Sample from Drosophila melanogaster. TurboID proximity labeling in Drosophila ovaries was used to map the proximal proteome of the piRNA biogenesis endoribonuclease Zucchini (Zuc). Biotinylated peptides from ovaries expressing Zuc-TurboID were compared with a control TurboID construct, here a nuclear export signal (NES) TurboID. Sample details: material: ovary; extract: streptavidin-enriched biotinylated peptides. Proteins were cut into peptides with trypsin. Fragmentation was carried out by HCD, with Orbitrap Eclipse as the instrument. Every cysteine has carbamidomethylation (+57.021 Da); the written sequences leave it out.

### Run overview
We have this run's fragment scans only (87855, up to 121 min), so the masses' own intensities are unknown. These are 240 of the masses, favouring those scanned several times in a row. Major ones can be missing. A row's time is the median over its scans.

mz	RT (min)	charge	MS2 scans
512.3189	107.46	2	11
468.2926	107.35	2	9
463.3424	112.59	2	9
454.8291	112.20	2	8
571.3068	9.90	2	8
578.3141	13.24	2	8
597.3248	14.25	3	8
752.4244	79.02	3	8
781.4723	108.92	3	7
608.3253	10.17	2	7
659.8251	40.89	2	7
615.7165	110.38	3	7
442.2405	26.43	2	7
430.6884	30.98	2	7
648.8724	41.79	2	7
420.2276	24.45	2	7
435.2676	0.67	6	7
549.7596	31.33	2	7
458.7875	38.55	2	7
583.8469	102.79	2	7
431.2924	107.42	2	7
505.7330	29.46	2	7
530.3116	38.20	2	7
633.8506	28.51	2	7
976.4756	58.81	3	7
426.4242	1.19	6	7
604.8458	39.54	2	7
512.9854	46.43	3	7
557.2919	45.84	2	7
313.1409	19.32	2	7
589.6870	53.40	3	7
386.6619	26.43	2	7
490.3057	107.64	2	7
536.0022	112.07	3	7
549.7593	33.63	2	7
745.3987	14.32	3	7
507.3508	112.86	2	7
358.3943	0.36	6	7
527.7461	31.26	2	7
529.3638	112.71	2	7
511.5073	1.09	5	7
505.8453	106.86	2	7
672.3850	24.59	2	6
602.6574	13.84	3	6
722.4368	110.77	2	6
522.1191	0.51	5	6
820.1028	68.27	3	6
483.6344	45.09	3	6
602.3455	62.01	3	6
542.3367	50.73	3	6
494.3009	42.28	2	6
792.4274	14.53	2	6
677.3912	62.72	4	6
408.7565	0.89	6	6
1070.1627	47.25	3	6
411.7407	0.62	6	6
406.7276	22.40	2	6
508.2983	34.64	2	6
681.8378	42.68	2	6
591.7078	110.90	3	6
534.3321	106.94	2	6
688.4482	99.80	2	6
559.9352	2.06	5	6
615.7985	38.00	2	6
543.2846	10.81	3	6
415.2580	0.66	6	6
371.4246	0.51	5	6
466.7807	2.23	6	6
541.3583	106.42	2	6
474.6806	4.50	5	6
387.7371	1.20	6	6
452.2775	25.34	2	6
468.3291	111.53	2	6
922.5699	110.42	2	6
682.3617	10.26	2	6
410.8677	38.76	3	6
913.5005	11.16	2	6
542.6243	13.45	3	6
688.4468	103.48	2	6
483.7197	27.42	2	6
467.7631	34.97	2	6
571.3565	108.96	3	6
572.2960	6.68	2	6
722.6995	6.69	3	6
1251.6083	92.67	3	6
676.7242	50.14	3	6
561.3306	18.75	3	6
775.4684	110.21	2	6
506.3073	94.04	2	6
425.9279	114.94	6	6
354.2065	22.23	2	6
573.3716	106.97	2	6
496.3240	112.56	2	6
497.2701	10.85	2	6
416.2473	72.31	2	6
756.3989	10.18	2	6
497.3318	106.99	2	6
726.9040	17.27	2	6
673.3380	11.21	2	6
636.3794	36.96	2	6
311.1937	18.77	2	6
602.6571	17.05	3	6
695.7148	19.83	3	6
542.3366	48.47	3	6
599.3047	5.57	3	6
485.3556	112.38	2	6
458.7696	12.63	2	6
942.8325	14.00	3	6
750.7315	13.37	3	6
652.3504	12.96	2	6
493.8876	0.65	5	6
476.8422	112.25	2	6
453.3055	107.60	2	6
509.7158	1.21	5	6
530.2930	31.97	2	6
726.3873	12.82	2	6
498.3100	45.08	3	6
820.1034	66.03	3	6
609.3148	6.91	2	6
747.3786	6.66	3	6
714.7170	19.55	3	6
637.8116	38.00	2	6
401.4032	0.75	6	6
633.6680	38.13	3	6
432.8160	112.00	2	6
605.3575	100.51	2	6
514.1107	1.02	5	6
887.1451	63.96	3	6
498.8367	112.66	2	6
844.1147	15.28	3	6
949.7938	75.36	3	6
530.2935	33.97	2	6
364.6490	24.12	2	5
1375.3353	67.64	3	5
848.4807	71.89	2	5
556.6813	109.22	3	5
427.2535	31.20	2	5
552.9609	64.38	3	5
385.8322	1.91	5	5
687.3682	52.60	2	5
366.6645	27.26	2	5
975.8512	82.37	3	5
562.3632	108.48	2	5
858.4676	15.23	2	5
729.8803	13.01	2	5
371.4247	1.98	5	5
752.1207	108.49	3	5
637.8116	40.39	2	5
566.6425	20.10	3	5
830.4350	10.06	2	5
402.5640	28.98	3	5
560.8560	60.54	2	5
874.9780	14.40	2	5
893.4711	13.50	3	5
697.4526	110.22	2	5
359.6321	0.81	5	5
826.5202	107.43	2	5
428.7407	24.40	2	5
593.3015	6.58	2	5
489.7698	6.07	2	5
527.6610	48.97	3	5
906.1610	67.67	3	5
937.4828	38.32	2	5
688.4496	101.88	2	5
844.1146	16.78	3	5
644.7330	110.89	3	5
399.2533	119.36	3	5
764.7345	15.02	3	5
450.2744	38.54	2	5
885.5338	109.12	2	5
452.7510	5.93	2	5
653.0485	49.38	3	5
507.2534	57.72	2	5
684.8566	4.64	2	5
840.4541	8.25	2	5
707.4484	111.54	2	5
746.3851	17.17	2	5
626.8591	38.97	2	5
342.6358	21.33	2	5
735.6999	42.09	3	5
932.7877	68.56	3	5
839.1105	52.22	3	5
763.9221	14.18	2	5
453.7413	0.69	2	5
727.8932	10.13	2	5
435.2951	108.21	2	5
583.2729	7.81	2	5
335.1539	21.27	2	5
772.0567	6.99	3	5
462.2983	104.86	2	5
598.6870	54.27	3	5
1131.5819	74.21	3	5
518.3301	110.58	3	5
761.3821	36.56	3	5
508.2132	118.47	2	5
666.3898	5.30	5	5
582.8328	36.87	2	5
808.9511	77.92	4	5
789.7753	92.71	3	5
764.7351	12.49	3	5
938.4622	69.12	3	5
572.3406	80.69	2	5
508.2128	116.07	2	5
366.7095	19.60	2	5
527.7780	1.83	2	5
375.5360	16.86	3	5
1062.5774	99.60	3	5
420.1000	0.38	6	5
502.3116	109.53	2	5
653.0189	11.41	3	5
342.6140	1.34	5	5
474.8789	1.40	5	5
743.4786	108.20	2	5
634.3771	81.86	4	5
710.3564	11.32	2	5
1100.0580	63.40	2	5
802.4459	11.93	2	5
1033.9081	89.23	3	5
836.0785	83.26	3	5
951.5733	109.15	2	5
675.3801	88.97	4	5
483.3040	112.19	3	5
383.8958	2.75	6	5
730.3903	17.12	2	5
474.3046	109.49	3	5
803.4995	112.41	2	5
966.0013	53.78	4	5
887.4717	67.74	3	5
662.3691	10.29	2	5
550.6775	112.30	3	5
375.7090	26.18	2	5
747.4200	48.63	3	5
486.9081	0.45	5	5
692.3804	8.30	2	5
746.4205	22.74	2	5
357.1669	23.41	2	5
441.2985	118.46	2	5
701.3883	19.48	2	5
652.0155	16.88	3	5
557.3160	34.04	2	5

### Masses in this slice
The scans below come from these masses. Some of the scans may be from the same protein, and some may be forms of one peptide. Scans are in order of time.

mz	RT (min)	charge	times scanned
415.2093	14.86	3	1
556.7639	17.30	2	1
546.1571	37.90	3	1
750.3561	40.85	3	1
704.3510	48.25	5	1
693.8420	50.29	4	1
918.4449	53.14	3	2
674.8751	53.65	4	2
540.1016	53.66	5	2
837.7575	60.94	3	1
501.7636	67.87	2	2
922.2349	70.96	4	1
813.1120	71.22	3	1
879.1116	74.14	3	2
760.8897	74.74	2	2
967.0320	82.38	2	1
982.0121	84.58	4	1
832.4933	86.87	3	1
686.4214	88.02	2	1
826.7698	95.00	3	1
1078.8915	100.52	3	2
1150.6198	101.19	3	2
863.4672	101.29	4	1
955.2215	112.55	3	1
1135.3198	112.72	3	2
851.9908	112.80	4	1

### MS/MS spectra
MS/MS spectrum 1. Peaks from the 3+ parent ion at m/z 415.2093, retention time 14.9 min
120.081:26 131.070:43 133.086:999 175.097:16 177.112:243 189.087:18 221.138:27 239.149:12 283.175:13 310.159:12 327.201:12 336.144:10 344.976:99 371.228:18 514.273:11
Suggested sequence: SEIEK[+226.0776]HFK - 30%; SEIEKHFK[+226.0776] - 10%
Protein: Protein clueless (clu, A1ZAB5), if the peptide is right
Peak labels, assuming the first:
120.081	immonium F
189.087	a2
514.273	y6^2

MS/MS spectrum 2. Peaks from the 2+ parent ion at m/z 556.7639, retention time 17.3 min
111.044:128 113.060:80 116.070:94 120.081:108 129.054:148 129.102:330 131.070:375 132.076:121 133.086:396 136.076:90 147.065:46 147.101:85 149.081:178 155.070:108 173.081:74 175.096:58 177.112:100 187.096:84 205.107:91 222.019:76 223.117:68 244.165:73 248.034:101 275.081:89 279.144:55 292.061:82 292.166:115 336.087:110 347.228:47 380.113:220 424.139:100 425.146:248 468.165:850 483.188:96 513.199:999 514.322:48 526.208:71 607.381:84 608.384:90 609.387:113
Suggested sequence: NCGGAFVYKP - 90%
Protein: Uncharacterized protein (Dmel\CG15570, Q9W4M4)
Peak labels:
116.070	y1
120.081	immonium F
136.076	immonium Y
244.165	y2
275.081	b2

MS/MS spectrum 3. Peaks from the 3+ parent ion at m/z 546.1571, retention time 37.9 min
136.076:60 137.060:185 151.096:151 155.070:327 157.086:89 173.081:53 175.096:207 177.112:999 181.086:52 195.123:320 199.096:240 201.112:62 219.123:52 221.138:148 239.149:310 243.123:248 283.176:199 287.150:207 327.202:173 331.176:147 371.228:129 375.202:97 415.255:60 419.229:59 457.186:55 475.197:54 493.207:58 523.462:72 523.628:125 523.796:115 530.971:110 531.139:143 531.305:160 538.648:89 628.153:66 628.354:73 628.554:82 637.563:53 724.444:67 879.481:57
Suggested sequence: unidentified

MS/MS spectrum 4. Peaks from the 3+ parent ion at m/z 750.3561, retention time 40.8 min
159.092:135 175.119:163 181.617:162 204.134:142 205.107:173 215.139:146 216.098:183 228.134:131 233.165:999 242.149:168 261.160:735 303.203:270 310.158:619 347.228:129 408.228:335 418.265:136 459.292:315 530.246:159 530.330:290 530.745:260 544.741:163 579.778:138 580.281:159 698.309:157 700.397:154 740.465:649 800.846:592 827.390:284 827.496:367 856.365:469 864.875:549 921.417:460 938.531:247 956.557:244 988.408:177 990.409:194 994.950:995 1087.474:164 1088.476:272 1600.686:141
Suggested sequence: LFFLQCESCGSRCSVASIK - 90%
Protein: Eukaryotic translation initiation factor 2 subunit 2 (eIF2beta, P41375)
Peak labels:
233.165	a2
242.149	internal LQ
261.160	b2
347.228	y3
408.228	b3
418.265	y4
800.846	y14^2
856.365	y15-NH3^2
864.875	y15^2
921.417	y16^2
994.950	y17^2
1600.686	y14

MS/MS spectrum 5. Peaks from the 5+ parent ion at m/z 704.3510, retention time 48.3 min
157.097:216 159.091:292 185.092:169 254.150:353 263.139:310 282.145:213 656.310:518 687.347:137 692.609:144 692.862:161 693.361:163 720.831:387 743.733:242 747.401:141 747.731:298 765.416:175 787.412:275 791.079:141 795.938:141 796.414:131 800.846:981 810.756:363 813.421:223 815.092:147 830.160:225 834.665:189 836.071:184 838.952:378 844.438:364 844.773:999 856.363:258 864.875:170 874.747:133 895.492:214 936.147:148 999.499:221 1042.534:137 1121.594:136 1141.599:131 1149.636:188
Suggested sequence: SPETILQKDTRLFFLQCESCGSRCSVASIK - 90%
Protein: Eukaryotic translation initiation factor 2 subunit 2 (eIF2beta, P41375)
Peak labels:
157.097	a2
185.092	b2
656.310	y12^2
693.361	b17^3
720.831	y13^2
765.416	b13^2
800.846	y14^2
836.071	y21^3
838.952	b14^2
856.363	y15-NH3^2
864.875	y15^2
895.492	b15^2

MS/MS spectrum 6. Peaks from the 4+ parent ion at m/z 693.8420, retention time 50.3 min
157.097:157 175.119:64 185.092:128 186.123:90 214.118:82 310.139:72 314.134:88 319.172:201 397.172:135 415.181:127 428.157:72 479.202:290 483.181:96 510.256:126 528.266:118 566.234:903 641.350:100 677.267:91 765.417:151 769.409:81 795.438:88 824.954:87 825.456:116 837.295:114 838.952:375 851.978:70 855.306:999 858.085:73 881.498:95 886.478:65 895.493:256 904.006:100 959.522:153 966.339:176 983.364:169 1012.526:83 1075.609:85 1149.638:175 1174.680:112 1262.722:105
Relative to scan 5, this peptide measures about 745.38 Da lighter. Recurring here: that scan's b2, b13^2, b14^2 and b15^2. Moved by the same mass, divided by the ion's charge: scan 5's y14^2 to 428.157 (y7^2 here).
Suggested sequence: SPETILQKDTRLFFLQCESCGSR - 99%
Protein: Eukaryotic translation initiation factor 2 subunit 2 (eIF2beta, P41375)
Peak labels:
157.097	a2
175.119	y1
185.092	b2
314.134	b3
319.172	y3
397.172	b4-H2O
415.181	b4
428.157	y7^2
479.202	y4
483.181	y8-H2O^2
510.256	b5-H2O
528.266	b5
566.234	y5
641.350	b6
677.267	y6-H2O
765.417	b13^2
769.409	b7
837.295	y7-H2O
838.952	b14^2
855.306	y7
895.493	b15^2
959.522	b16^2
966.339	y8-NH3
983.364	y8
1012.526	b9

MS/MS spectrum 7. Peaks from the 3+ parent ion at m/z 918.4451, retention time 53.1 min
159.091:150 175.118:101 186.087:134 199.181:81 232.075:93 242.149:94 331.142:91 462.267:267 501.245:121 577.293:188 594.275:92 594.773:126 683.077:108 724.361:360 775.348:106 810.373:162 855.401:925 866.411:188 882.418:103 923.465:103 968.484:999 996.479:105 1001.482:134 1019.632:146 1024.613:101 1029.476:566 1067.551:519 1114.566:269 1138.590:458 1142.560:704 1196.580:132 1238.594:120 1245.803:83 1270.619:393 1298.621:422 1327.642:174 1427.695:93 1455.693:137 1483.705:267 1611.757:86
Suggested sequence: FGGLRDGYYIQGQCAVIMFDVTSR - 99%
Protein: GTP-binding nuclear protein Ran (Ran, Q9VZ23)
Peak labels:
175.118	y1
186.087	internal QG
232.075	internal CA
242.149	internal IQ
331.142	internal CAV
462.267	y4
577.293	y5
724.361	y6
855.401	y7
866.411	b8
968.484	y8
1001.482	a9
1029.476	b9
1067.551	y9
1114.566	a10
1138.590	y10
1142.560	b10
1270.619	b11
1298.621	y11
1327.642	b12
1427.695	a13
1455.693	b13
1483.705	y13
1611.757	y14

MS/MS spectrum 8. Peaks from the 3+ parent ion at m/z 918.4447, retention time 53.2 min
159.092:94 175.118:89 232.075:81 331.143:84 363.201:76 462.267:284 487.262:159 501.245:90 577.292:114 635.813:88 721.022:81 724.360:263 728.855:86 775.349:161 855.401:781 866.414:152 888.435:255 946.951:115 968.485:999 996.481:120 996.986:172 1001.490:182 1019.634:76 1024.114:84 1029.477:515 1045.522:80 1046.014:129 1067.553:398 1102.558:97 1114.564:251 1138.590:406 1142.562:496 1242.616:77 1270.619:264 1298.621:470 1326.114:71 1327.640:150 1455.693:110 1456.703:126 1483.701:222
The same precursor as scan 7 and at about the same time. Recurring here: scan 7's y5, y6, y7, y8, y9, y10, y11 and y13.
Suggested sequence: FGGLRDGYYIQGQCAVIMFDVTSR - 99%
Protein: GTP-binding nuclear protein Ran (Ran, Q9VZ23)
Peak labels:
175.118	y1
232.075	internal CA
331.143	internal CAV
363.201	y3
462.267	y4
577.292	y5
635.813	b11^2
724.360	y6
855.401	y7
866.414	b8
968.485	y8
1029.477	b9
1067.553	y9
1114.564	a10
1138.590	y10
1142.562	b10
1242.616	a11
1270.619	b11
1298.621	y11
1327.640	b12
1455.693	b13
1456.703	b13 iso1
1483.701	y13

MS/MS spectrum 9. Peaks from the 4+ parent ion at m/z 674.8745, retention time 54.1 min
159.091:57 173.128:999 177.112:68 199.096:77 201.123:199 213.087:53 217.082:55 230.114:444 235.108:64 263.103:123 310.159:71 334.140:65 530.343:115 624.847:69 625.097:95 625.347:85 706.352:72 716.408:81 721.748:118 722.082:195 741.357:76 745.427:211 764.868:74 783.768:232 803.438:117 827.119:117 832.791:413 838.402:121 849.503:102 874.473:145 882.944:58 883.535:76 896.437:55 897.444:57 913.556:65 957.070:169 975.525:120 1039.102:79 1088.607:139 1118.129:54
Suggested sequence: SIFDASYSKLNRLILTASADKNLR - 99%
Protein: Ribosome biogenesis protein WDR12 homolog (CG6724, Q9VKQ3)
Peak labels:
173.128	a2
201.123	b2
230.114	internal ASA
235.108	internal FD-CO
263.103	internal FD
334.140	internal FDA
530.343	y4
624.847	y22^4
625.097	y22^4 iso1
625.347	y22^4 iso2
716.408	y6
721.748	y19^3
722.082	y19^3 iso1
745.427	y20^3
783.768	y21^3
803.438	y7
832.791	y22^3
849.503	y15^2
874.473	y8
913.556	y16^2
957.070	y17^2
975.525	y9
1088.607	y10

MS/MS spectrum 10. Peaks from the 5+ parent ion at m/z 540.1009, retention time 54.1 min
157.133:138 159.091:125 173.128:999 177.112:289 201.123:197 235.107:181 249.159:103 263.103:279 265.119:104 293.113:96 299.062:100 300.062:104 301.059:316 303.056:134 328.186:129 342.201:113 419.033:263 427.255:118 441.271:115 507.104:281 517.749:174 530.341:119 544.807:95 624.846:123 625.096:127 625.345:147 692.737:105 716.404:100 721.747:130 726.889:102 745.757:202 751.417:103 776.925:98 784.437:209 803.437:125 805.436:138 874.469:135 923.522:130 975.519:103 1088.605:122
The same neutral mass as scan 9, at another charge and at about the same time. Shared peaks include scan 9's b2, y4, y6, y7, y8, y9, y10 and y19^3.
Suggested sequence: SIFDASYSKLNRLILTASADKNLR - 90%
Protein: Ribosome biogenesis protein WDR12 homolog (CG6724, Q9VKQ3)
Peak labels:
173.128	a2
201.123	b2
530.341	y4
544.807	y10^2
692.737	y18^3
716.404	y6
721.747	y19^3
803.437	y7
874.469	y8
975.519	y9
1088.605	y10

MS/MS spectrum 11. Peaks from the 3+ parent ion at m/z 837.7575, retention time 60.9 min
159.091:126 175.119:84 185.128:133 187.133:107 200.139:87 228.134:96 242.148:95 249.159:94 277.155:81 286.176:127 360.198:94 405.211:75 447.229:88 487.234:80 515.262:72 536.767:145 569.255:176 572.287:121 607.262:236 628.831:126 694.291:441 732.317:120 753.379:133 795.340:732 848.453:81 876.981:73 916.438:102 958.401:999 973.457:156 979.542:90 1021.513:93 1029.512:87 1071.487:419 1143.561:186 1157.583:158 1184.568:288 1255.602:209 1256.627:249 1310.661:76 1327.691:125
Suggested sequence: LAPEENVYLQVALLYTSCSGQR - 99%
Protein: Secretory 24CD, isoform C (Sec24CD, M9PC99)
Peak labels:
175.119	y1
185.128	b2
200.139	internal QV-CO
228.134	internal QV
242.148	internal LQ
249.159	internal YL-CO
277.155	internal YL
360.198	y3
405.211	internal YLQ
447.229	y4
569.255	internal PEENV
607.262	y5
694.291	y6
732.317	internal PEENVY
753.379	b7
795.340	y7
916.438	b8
958.401	y8
1029.512	b9
1071.487	y9
1157.583	b10
1184.568	y10
1255.602	y11
1310.661	b12-NH3
1327.691	b12

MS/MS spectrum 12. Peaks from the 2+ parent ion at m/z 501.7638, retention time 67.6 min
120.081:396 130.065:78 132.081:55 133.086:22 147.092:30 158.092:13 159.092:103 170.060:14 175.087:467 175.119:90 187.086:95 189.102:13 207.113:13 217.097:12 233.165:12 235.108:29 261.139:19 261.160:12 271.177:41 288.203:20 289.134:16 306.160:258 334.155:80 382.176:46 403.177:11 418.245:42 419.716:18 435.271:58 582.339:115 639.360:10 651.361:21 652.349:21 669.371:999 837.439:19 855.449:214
Suggested sequence: FWSFFLR - 99%
Protein: La-related protein 1 (larp, Q9VAW5)
Peak labels:
120.081	immonium F
158.092	y1-NH3
159.092	immonium W
175.119	y1
207.113	internal SF-CO
217.097	internal SF-H2O
233.165	internal FL-CO
235.108	internal SF
261.160	internal FL
271.177	y2-NH3
288.203	y2
306.160	a2
334.155	b2
382.176	internal SFF
403.177	b3-H2O
418.245	y3-NH3
419.716	y6-NH3^2
435.271	y3
582.339	y4
651.361	y5-H2O
652.349	y5-NH3
669.371	y5
837.439	y6-H2O
855.449	y6

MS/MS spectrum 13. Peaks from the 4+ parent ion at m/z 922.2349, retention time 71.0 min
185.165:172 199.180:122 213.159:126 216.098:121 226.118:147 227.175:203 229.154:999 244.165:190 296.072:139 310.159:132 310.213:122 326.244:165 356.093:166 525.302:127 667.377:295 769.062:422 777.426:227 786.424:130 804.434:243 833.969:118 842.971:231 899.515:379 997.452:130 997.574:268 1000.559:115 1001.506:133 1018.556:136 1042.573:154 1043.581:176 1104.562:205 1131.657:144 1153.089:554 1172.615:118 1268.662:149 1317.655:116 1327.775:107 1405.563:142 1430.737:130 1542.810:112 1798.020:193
Suggested sequence: LSGGPFVTNQPGLLPPLVTTK[+226.0776]FVVHDQGNSSPR - 30%
Protein: Secretory 24CD, isoform C (Sec24CD, M9PC99), if the peptide is right
Peak labels:
769.062	y19^3
997.452	y9
1001.506	b10
1104.562	y18^2
1153.089	y19^2
1268.662	b13

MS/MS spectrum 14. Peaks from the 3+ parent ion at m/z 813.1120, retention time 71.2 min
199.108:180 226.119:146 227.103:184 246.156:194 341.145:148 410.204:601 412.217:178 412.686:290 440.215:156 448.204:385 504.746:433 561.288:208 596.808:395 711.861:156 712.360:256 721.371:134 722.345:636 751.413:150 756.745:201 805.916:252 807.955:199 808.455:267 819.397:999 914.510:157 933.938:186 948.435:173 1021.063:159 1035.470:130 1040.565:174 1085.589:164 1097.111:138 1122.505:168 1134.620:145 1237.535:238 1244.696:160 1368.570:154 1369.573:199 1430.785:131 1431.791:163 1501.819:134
Suggested sequence: GLPENVNVIAWGLSLERPTMIK - 90%
Protein: Phenylalanine--tRNA ligase alpha subunit (alpha-PheRS, Q9W3J5)
Peak labels:
751.413	y13^2
807.955	y14^2
808.455	y14^2 iso1
914.510	y16^2
1021.063	y18^2
1085.589	y19^2
1244.696	y11
1430.785	y12
1431.791	y12 iso1
1501.819	y13

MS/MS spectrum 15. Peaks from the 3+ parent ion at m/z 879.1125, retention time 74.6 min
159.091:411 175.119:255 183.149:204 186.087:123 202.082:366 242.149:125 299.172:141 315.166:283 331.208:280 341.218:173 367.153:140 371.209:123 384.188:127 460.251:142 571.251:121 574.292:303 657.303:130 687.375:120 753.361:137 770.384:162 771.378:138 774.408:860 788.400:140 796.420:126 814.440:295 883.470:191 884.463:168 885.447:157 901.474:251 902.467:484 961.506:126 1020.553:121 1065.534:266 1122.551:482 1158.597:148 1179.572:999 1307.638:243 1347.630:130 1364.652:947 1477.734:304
Suggested sequence: SNICLSILWAIGQGGYQSLNEGVR - 99%
Protein: AT01533p (Tmem214, Q9VKM7)
Peak labels:
159.091	immonium W
175.119	y1
186.087	internal GQ
202.082	b2
242.149	internal AIG
299.172	internal IGQ
315.166	b3
331.208	y3
371.209	internal LWA
460.251	y4
571.251	b5-NH3
574.292	y5
657.303	b6-H2O
687.375	y6
770.384	b7-H2O
774.408	y7
788.400	b7
883.470	b8-H2O
885.447	y8-NH3
901.474	b8
902.467	y8
1065.534	y9
1122.551	y10
1158.597	b10
1179.572	y11
1307.638	y12
1347.630	y13-NH3
1364.652	y13
1477.734	y14

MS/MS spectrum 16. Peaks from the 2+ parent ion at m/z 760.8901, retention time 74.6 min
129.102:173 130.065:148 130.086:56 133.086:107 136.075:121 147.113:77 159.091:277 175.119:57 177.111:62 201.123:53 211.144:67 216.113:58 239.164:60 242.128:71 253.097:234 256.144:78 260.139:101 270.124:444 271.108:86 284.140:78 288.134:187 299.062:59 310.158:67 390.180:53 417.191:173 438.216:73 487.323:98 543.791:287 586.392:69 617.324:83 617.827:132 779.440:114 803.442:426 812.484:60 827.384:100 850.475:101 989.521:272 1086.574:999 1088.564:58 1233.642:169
Suggested sequence: WTFPWGCVGGLLK - 99%
Protein: RE29926p (CG9265, Q8SYX3)
Peak labels:
129.102	y1-H2O
130.086	y1-NH3
147.113	y1
159.091	immonium W
256.144	internal PW-CO
260.139	a2
270.124	b2-H2O
284.140	internal PW
288.134	b2
417.191	b3-H2O
487.323	y5
543.791	y10^2
586.392	y6
617.324	y11^2
803.442	y8
989.521	y9
1086.574	y10
1233.642	y11

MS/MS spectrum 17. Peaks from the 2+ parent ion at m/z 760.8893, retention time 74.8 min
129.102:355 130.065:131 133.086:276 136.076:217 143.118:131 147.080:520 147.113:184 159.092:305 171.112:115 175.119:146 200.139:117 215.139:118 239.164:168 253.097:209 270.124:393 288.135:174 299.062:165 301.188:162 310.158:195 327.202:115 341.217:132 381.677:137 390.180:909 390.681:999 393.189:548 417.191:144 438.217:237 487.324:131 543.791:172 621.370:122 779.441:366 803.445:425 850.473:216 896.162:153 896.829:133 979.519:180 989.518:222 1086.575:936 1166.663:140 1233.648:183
The same precursor as scan 16 and at about the same time. Recurring here: scan 16's b2, y1, y5, y8, y9, y10, y10^2 and y11.
Suggested sequence: WTFPWGCVGGLLK - 99%
Protein: RE29926p (CG9265, Q8SYX3)
Peak labels:
129.102	y1-H2O
147.113	y1
159.092	immonium W
270.124	b2-H2O
288.135	b2
327.202	internal VGGL
341.217	internal GGLL
417.191	b3-H2O
487.324	y5
543.791	y10^2
803.445	y8
989.518	y9
1086.575	y10
1233.648	y11

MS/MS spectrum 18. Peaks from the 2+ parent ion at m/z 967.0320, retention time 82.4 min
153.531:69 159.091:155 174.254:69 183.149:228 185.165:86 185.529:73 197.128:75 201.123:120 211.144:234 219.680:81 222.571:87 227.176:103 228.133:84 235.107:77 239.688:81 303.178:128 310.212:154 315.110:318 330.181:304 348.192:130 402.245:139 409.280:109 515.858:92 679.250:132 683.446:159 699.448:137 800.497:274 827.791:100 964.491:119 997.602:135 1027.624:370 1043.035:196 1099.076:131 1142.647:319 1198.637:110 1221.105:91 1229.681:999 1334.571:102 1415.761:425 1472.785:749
Suggested sequence: FSILGWSDGGITALIVAGR - 99%
Protein: SD22712p (CG5377, Q8MRU8)
Peak labels:
159.091	immonium W
201.123	internal SI
227.176	internal IL
228.133	internal GGI
235.107	b2
303.178	y3
330.181	b3-H2O
348.192	b3
402.245	y4
699.448	y7
800.497	y8
1027.624	y11
1142.647	y12
1229.681	y13
1415.761	y14
1472.785	y15

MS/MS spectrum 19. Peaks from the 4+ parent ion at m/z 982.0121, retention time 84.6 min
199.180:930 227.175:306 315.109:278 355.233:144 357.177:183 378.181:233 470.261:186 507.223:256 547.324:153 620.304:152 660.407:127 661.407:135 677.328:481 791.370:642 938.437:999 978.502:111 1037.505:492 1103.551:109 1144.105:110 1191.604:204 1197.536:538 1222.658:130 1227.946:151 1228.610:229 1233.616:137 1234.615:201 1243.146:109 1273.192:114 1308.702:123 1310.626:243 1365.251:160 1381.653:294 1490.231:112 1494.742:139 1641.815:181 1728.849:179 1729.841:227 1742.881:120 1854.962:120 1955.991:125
Suggested sequence: IIQDIDQSQDRNTLTLTLKSFLALCVFNGIECAK - 99%
Protein: Uncharacterized protein (Dmel\CG15570, Q9W4M4)
Peak labels:
199.180	a2
227.175	b2
355.233	b3
357.177	internal IQD
378.181	y3
470.261	b4
507.223	y4
620.304	y5
677.328	y6
791.370	y7
938.437	y8
978.502	b17^2
1037.505	y9
1197.536	y10
1233.616	y32^3
1310.626	y11
1381.653	y12
1494.742	y13
1641.815	y14
1728.849	y15
1729.841	y15 iso1
1854.962	b16
1955.991	b17

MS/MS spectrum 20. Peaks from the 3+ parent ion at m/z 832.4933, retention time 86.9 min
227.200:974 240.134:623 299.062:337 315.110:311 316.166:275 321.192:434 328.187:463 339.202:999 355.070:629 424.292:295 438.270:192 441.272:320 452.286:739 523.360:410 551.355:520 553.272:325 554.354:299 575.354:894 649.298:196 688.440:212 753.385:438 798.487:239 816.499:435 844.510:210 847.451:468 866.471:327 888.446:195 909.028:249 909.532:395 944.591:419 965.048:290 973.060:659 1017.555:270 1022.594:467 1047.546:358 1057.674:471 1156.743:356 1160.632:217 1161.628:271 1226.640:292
Suggested sequence: [-17.0265]-QKVLVQEAAEFLVLKQIPAFIK - 99%
Protein: Protein clueless (clu, A1ZAB5)
Peak labels:
240.134	b2
316.166	internal PAF
321.192	b3-H2O
339.202	b3
424.292	a4
452.286	b4
523.360	a5
551.355	b5
575.354	y5
688.440	y6
816.499	y7
844.510	y15^2
909.028	y16^2
909.532	y16^2 iso1
944.591	y8
973.060	y17^2
1022.594	y18^2
1057.674	y9
1156.743	y10
1226.640	b11

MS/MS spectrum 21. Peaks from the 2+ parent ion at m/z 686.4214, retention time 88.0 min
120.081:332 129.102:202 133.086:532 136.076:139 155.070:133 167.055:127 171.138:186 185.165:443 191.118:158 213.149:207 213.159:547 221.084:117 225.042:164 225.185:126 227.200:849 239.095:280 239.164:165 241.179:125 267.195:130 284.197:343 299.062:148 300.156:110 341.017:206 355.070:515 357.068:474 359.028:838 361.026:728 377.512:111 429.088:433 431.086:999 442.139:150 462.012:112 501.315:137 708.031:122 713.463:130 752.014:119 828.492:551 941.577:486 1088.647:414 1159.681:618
Suggested sequence: VLAFLDVLNIVR - 99%
Protein: Uncharacterized protein (Dmel\CG15570, Q9W4M4)
Peak labels:
120.081	immonium F
185.165	a2
213.159	b2
284.197	b3
501.315	y4
713.463	y6
828.492	y7
941.577	y8
1088.647	y9
1159.681	y10

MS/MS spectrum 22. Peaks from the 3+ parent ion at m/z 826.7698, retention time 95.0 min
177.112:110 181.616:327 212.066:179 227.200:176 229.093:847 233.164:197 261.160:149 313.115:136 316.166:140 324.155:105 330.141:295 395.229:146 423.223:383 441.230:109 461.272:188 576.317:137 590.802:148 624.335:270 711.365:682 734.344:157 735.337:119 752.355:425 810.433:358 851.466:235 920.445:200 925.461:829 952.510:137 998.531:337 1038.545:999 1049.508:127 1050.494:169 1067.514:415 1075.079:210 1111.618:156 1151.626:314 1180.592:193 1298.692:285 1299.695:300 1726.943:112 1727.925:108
Suggested sequence: NNTPPEVPAFIFIIDVSYNTVK - 99%
Protein: Secretory 24CD, isoform C (Sec24CD, M9PC99)
Peak labels:
212.066	b2-NH3
229.093	b2
233.164	internal FI-CO
261.160	internal FI
313.115	b3-NH3
316.166	internal PAF
324.155	internal PPE
330.141	b3
423.223	internal PPEV
461.272	y4
576.317	y10^2
624.335	y5
711.365	y6
734.344	b7-H2O
752.355	b7
810.433	y7
920.445	b9
925.461	y8
1038.545	y9
1049.508	b10-H2O
1050.494	b10-NH3
1067.514	b10
1075.079	y19^2
1151.626	y10
1180.592	b11
1298.692	y11
1299.695	y11 iso1
1726.943	y15

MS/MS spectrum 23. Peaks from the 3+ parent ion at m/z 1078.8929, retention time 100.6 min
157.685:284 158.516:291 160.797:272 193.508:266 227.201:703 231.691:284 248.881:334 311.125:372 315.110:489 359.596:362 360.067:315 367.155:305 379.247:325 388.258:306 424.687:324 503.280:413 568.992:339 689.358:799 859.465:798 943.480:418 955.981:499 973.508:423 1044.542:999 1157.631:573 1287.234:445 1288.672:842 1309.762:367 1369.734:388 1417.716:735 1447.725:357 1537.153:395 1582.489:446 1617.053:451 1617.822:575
Suggested sequence: GPEFATTLTKLETDLTVEMLANGLWDQLK - 90%
Protein: Phenylalanine--tRNA ligase alpha subunit (alpha-PheRS, Q9W3J5)
Peak labels:
388.258	y3
503.280	y4
689.358	y5
859.465	y7
973.508	y8
1044.542	y9
1157.631	y10
1288.672	b12
1417.716	y12
1617.822	b15

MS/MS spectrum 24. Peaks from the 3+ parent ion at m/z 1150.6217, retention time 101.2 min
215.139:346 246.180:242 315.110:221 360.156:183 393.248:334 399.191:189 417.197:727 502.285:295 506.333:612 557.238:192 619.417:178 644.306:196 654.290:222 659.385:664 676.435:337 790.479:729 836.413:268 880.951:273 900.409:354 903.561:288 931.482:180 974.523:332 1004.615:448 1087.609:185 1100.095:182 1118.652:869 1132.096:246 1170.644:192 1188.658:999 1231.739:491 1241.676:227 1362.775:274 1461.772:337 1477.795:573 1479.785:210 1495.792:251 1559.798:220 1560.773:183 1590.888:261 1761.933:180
Suggested sequence: LTSDLPPIHITPPSM[+15.9949]GSVLDMLNTINGILFVK - 99%
Protein: Protein clueless (clu, A1ZAB5)
Peak labels:
215.139	b2
246.180	y2
360.156	internal LDM
393.248	y3
399.191	b4-H2O
417.197	b4
506.333	y4
619.417	y5
659.385	internal PPIHIT
676.435	y6
790.479	y7
880.951	b17^2
903.561	y8
974.523	b9
1004.615	y9
1087.609	b10
1118.652	y10
1170.644	b11-H2O
1188.658	b11
1231.739	y11
1362.775	y12
1477.795	y13
1590.888	y14

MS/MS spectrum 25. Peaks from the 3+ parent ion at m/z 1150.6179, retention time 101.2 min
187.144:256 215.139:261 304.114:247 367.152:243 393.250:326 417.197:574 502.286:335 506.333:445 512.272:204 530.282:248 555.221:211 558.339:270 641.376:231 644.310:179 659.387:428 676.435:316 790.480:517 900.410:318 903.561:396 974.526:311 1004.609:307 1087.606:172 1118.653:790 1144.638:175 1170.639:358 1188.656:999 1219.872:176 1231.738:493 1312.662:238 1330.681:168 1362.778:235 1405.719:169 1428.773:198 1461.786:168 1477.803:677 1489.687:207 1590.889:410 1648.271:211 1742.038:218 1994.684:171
The same precursor as scan 24 and at about the same time. Shared peaks include that scan's y7, y8, y9, y10, y11, y12, y13 and y14.
Suggested sequence: LTSDLPPIHITPPSM[+15.9949]GSVLDMLNTINGILFVK - 99%
Protein: Protein clueless (clu, A1ZAB5)
Peak labels:
187.144	a2
215.139	b2
304.114	internal TSD
393.250	y3
417.197	b4
502.286	a5
506.333	y4
512.272	b5-H2O
530.282	b5
558.339	internal PPIHI
659.387	internal PPIHIT
676.435	y6
790.480	y7
903.561	y8
974.526	b9
1004.609	y9
1087.606	b10
1118.653	y10
1170.639	b11-H2O
1188.656	b11
1231.738	y11
1330.681	b25^2
1362.778	y12
1477.803	y13
1590.889	y14

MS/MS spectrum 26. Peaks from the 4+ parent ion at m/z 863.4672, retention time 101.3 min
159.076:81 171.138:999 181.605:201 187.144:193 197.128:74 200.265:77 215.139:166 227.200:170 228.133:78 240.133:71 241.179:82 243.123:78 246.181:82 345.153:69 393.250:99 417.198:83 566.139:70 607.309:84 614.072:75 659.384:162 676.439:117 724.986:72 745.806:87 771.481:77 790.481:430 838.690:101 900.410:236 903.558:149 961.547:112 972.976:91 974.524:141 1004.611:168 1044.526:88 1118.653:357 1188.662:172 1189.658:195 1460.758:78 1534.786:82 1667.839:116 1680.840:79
Suggested sequence: LTSDLPPIHITPPSM[+15.9949]GSVLDMLNTINGILFVK with an M+1 precursor - 60%; LTSDLPPIHITPPSMGSVLDM[+15.9949]LNTINGILFVK with an M+1 precursor - 25%
Protein: Protein clueless (clu, A1ZAB5)
Peak labels, assuming the first:
187.144	a2
197.128	y3^2
215.139	b2
228.133	internal LN
246.181	y2
393.250	y3
417.198	b4
659.384	internal PPIHIT
676.439	y6
790.481	y7
903.558	y8
974.524	b9
1004.611	y9
1044.526	b20^2
1118.653	y10
1188.662	b11
1189.658	b11 iso1

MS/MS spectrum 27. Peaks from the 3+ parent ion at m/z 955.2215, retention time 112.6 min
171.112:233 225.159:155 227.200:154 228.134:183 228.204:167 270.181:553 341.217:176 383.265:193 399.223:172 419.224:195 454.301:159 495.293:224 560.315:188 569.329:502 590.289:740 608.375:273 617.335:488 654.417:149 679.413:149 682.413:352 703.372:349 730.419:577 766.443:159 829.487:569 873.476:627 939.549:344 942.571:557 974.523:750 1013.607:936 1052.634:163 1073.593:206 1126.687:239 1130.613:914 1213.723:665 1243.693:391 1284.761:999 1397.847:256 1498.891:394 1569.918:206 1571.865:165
Suggested sequence: GLVLADIPILSSITNLLGVTGLIGNSANK - 99%
Protein: Uncharacterized protein (Dmel\CG15570, Q9W4M4)
Peak labels:
171.112	b2
228.134	internal NL
270.181	b3
341.217	internal NLL
383.265	b4
399.223	internal VLAD
419.224	y4
454.301	b5
569.329	b6
590.289	y6
654.417	a7
682.413	b7
703.372	y7
873.476	y9
974.523	y10
1073.593	y11
1130.613	y12
1243.693	y13
1571.865	y16

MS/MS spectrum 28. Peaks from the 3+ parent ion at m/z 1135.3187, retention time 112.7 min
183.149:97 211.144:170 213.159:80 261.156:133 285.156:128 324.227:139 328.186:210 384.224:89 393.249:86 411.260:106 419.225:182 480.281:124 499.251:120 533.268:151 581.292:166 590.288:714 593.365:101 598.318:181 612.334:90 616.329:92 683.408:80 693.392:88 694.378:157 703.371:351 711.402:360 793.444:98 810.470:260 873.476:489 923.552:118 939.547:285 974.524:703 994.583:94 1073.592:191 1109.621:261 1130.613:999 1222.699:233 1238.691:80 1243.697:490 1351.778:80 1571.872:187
Against scan 27, this peptide measures about 540.29 Da heavier. Recurring here: that scan's y6, y7, y9, y10, y11, y12, y13 and y16. Shifted by that mass: scan 27's b2 to 711.402 (b7 here), b3 to 810.470 (b8 here), b4 to 923.552 (b9 here), b5 to 994.583 (b10 here), b6 to 1109.621 (b11 here).
Suggested sequence: LVDVNGLVLADIPILSSITNLLGVTGLIGNSANK - 99%
Protein: Uncharacterized protein (Dmel\CG15570, Q9W4M4)
Peak labels:
183.149	internal IP-CO
211.144	internal IP
213.159	b2
261.156	y2
285.156	internal NGL
324.227	internal IPI
328.186	b3
384.224	internal VNGL
411.260	internal PILS
419.225	y4
533.268	y5
581.292	b6-NH3
590.288	y6
598.318	b6
683.408	a7
693.392	b7-H2O
694.378	b7-NH3
703.371	y7
711.402	b7
793.444	b8-NH3
810.470	b8
873.476	y9
923.552	b9
974.524	y10
994.583	b10
1073.592	y11
1109.621	b11
1130.613	y12
1222.699	b12
1243.697	y13
1571.872	y16

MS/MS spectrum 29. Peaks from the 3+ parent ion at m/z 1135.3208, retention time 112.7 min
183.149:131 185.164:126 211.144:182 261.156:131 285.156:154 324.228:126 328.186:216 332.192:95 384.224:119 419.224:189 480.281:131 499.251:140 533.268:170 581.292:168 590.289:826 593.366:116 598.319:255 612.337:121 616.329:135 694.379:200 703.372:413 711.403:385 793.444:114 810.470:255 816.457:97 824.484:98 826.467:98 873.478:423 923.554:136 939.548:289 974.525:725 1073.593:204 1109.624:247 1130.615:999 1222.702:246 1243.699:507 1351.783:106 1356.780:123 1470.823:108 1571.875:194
Same precursor as scan 28 and at about the same time. Recurring here: that scan's y6, y7, y9, y10, y11, y12, y13 and y16.
Suggested sequence: LVDVNGLVLADIPILSSITNLLGVTGLIGNSANK - 99%
Protein: Uncharacterized protein (Dmel\CG15570, Q9W4M4)
Peak labels:
183.149	internal IP-CO
185.164	a2
211.144	internal IP
261.156	y2
285.156	internal NGL
324.228	internal IPI
328.186	b3
332.192	y3
384.224	internal VNGL
419.224	y4
533.268	y5
581.292	b6-NH3
590.289	y6
598.319	b6
694.379	b7-NH3
703.372	y7
711.403	b7
793.444	b8-NH3
810.470	b8
816.457	y8
873.478	y9
923.554	b9
974.525	y10
1073.593	y11
1109.624	b11
1130.615	y12
1222.702	b12
1243.699	y13
1356.780	y14
1470.823	y15
1571.875	y16

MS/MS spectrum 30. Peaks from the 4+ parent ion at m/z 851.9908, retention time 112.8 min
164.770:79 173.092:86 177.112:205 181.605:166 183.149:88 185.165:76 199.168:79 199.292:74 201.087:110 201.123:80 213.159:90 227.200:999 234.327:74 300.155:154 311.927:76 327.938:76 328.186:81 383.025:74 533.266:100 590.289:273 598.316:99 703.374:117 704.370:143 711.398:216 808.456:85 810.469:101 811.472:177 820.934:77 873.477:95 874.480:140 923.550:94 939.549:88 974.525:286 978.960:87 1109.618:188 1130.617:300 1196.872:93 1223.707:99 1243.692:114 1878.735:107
Suggested sequence: LVDVNGLVLADIPILSSITNLLGVTGLIGNSANK with an M+1 precursor - 90%
Protein: Uncharacterized protein (Dmel\CG15570, Q9W4M4)
Peak labels:
185.165	a2
213.159	b2
300.155	internal LAD
328.186	b3
533.266	y5
590.289	y6
598.316	b6
703.374	y7
704.370	y7 iso1
711.398	b7
810.469	b8
811.472	b8 iso1
873.477	y9
874.480	y9 iso1
923.550	b9
974.525	y10
1109.618	b11
1130.617	y12
1243.692	y13

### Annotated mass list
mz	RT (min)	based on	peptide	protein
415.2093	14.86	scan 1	SEIEK[+226.0776]HFK (only a guess)	clu, if the peptide is right
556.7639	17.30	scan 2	NCGGAFVYKP	Uncharacterized protein (Q9W4M4)
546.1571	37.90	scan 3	not assigned	-
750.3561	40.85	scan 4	LFFLQCESCGSRCSVASIK	eIF2beta
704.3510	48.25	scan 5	SPETILQKDTRLFFLQCESCGSRCSVASIK	eIF2beta
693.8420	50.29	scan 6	SPETILQKDTRLFFLQCESCGSR	eIF2beta
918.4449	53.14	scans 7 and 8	FGGLRDGYYIQGQCAVIMFDVTSR	Ran
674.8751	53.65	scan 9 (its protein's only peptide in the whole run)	SIFDASYSKLNRLILTASADKNLR	CG6724 (rests on one peptide)
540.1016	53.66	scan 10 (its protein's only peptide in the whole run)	SIFDASYSKLNRLILTASADKNLR	CG6724 (rests on one peptide)
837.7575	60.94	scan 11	LAPEENVYLQVALLYTSCSGQR	Sec24CD
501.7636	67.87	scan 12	FWSFFLR	larp
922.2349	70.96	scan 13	LSGGPFVTNQPGLLPPLVTTK[+226.0776]FVVHDQGNSSPR (only a guess)	Sec24CD, if the peptide is right
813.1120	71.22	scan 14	GLPENVNVIAWGLSLERPTMIK	alpha-PheRS
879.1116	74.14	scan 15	SNICLSILWAIGQGGYQSLNEGVR	Tmem214
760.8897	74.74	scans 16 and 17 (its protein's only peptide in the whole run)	WTFPWGCVGGLLK	RE29926p (Q8SYX3) (rests on one peptide)
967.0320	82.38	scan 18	FSILGWSDGGITALIVAGR	SD22712p (Q8MRU8)
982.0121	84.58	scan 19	IIQDIDQSQDRNTLTLTLKSFLALCVFNGIECAK	Uncharacterized protein (Q9W4M4)
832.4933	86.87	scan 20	[-17.0265]-QKVLVQEAAEFLVLKQIPAFIK	clu
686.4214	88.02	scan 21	VLAFLDVLNIVR	Uncharacterized protein (Q9W4M4)
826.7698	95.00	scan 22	NNTPPEVPAFIFIIDVSYNTVK	Sec24CD
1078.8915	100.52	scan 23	GPEFATTLTKLETDLTVEMLANGLWDQLK	alpha-PheRS
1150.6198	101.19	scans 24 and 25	LTSDLPPIHITPPSM[+15.9949]GSVLDMLNTINGILFVK	clu
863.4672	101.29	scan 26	LTSDLPPIHITPPSM[+15.9949]GSVLDMLNTINGILFVK with an M+1 precursor (site uncertain)	clu
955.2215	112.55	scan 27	GLVLADIPILSSITNLLGVTGLIGNSANK	Uncharacterized protein (Q9W4M4)
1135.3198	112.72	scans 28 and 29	LVDVNGLVLADIPILSSITNLLGVTGLIGNSANK	Uncharacterized protein (Q9W4M4)
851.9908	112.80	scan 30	LVDVNGLVLADIPILSSITNLLGVTGLIGNSANK with an M+1 precursor	Uncharacterized protein (Q9W4M4)

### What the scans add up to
- Scans 2, 19, 21, 27, 28, 29 and 30: 5 peptides of Uncharacterized protein (Dmel\CG15570, Q9W4M4). These scans cover residues 140-173, 1096-1129, 1152-1163 and 1348-1357 of its 1357 residues.
- Scans 4, 5 and 6: 3 peptides of Eukaryotic translation initiation factor 2 subunit 2 (eIF2beta, P41375). These scans cover residues 265-294 of its 312 residues.
- Scans 11 and 22: 2 peptides of Secretory 24CD, isoform C (Sec24CD, M9PC99). These scans cover residues 595-616 and 899-920 of its 1231 residues. Scan 13 may belong here too.
- Scans 14 and 23: 2 peptides of Phenylalanine--tRNA ligase alpha subunit (alpha-PheRS, Q9W3J5). These scans cover residues 177-205 and 447-468 of its 498 residues.
- Scans 20, 24, 25 and 26: 2 peptides of Protein clueless (clu, A1ZAB5). These scans cover residues 843-864 and 1342-1373 of its 1448 residues. Scan 1 may belong here too.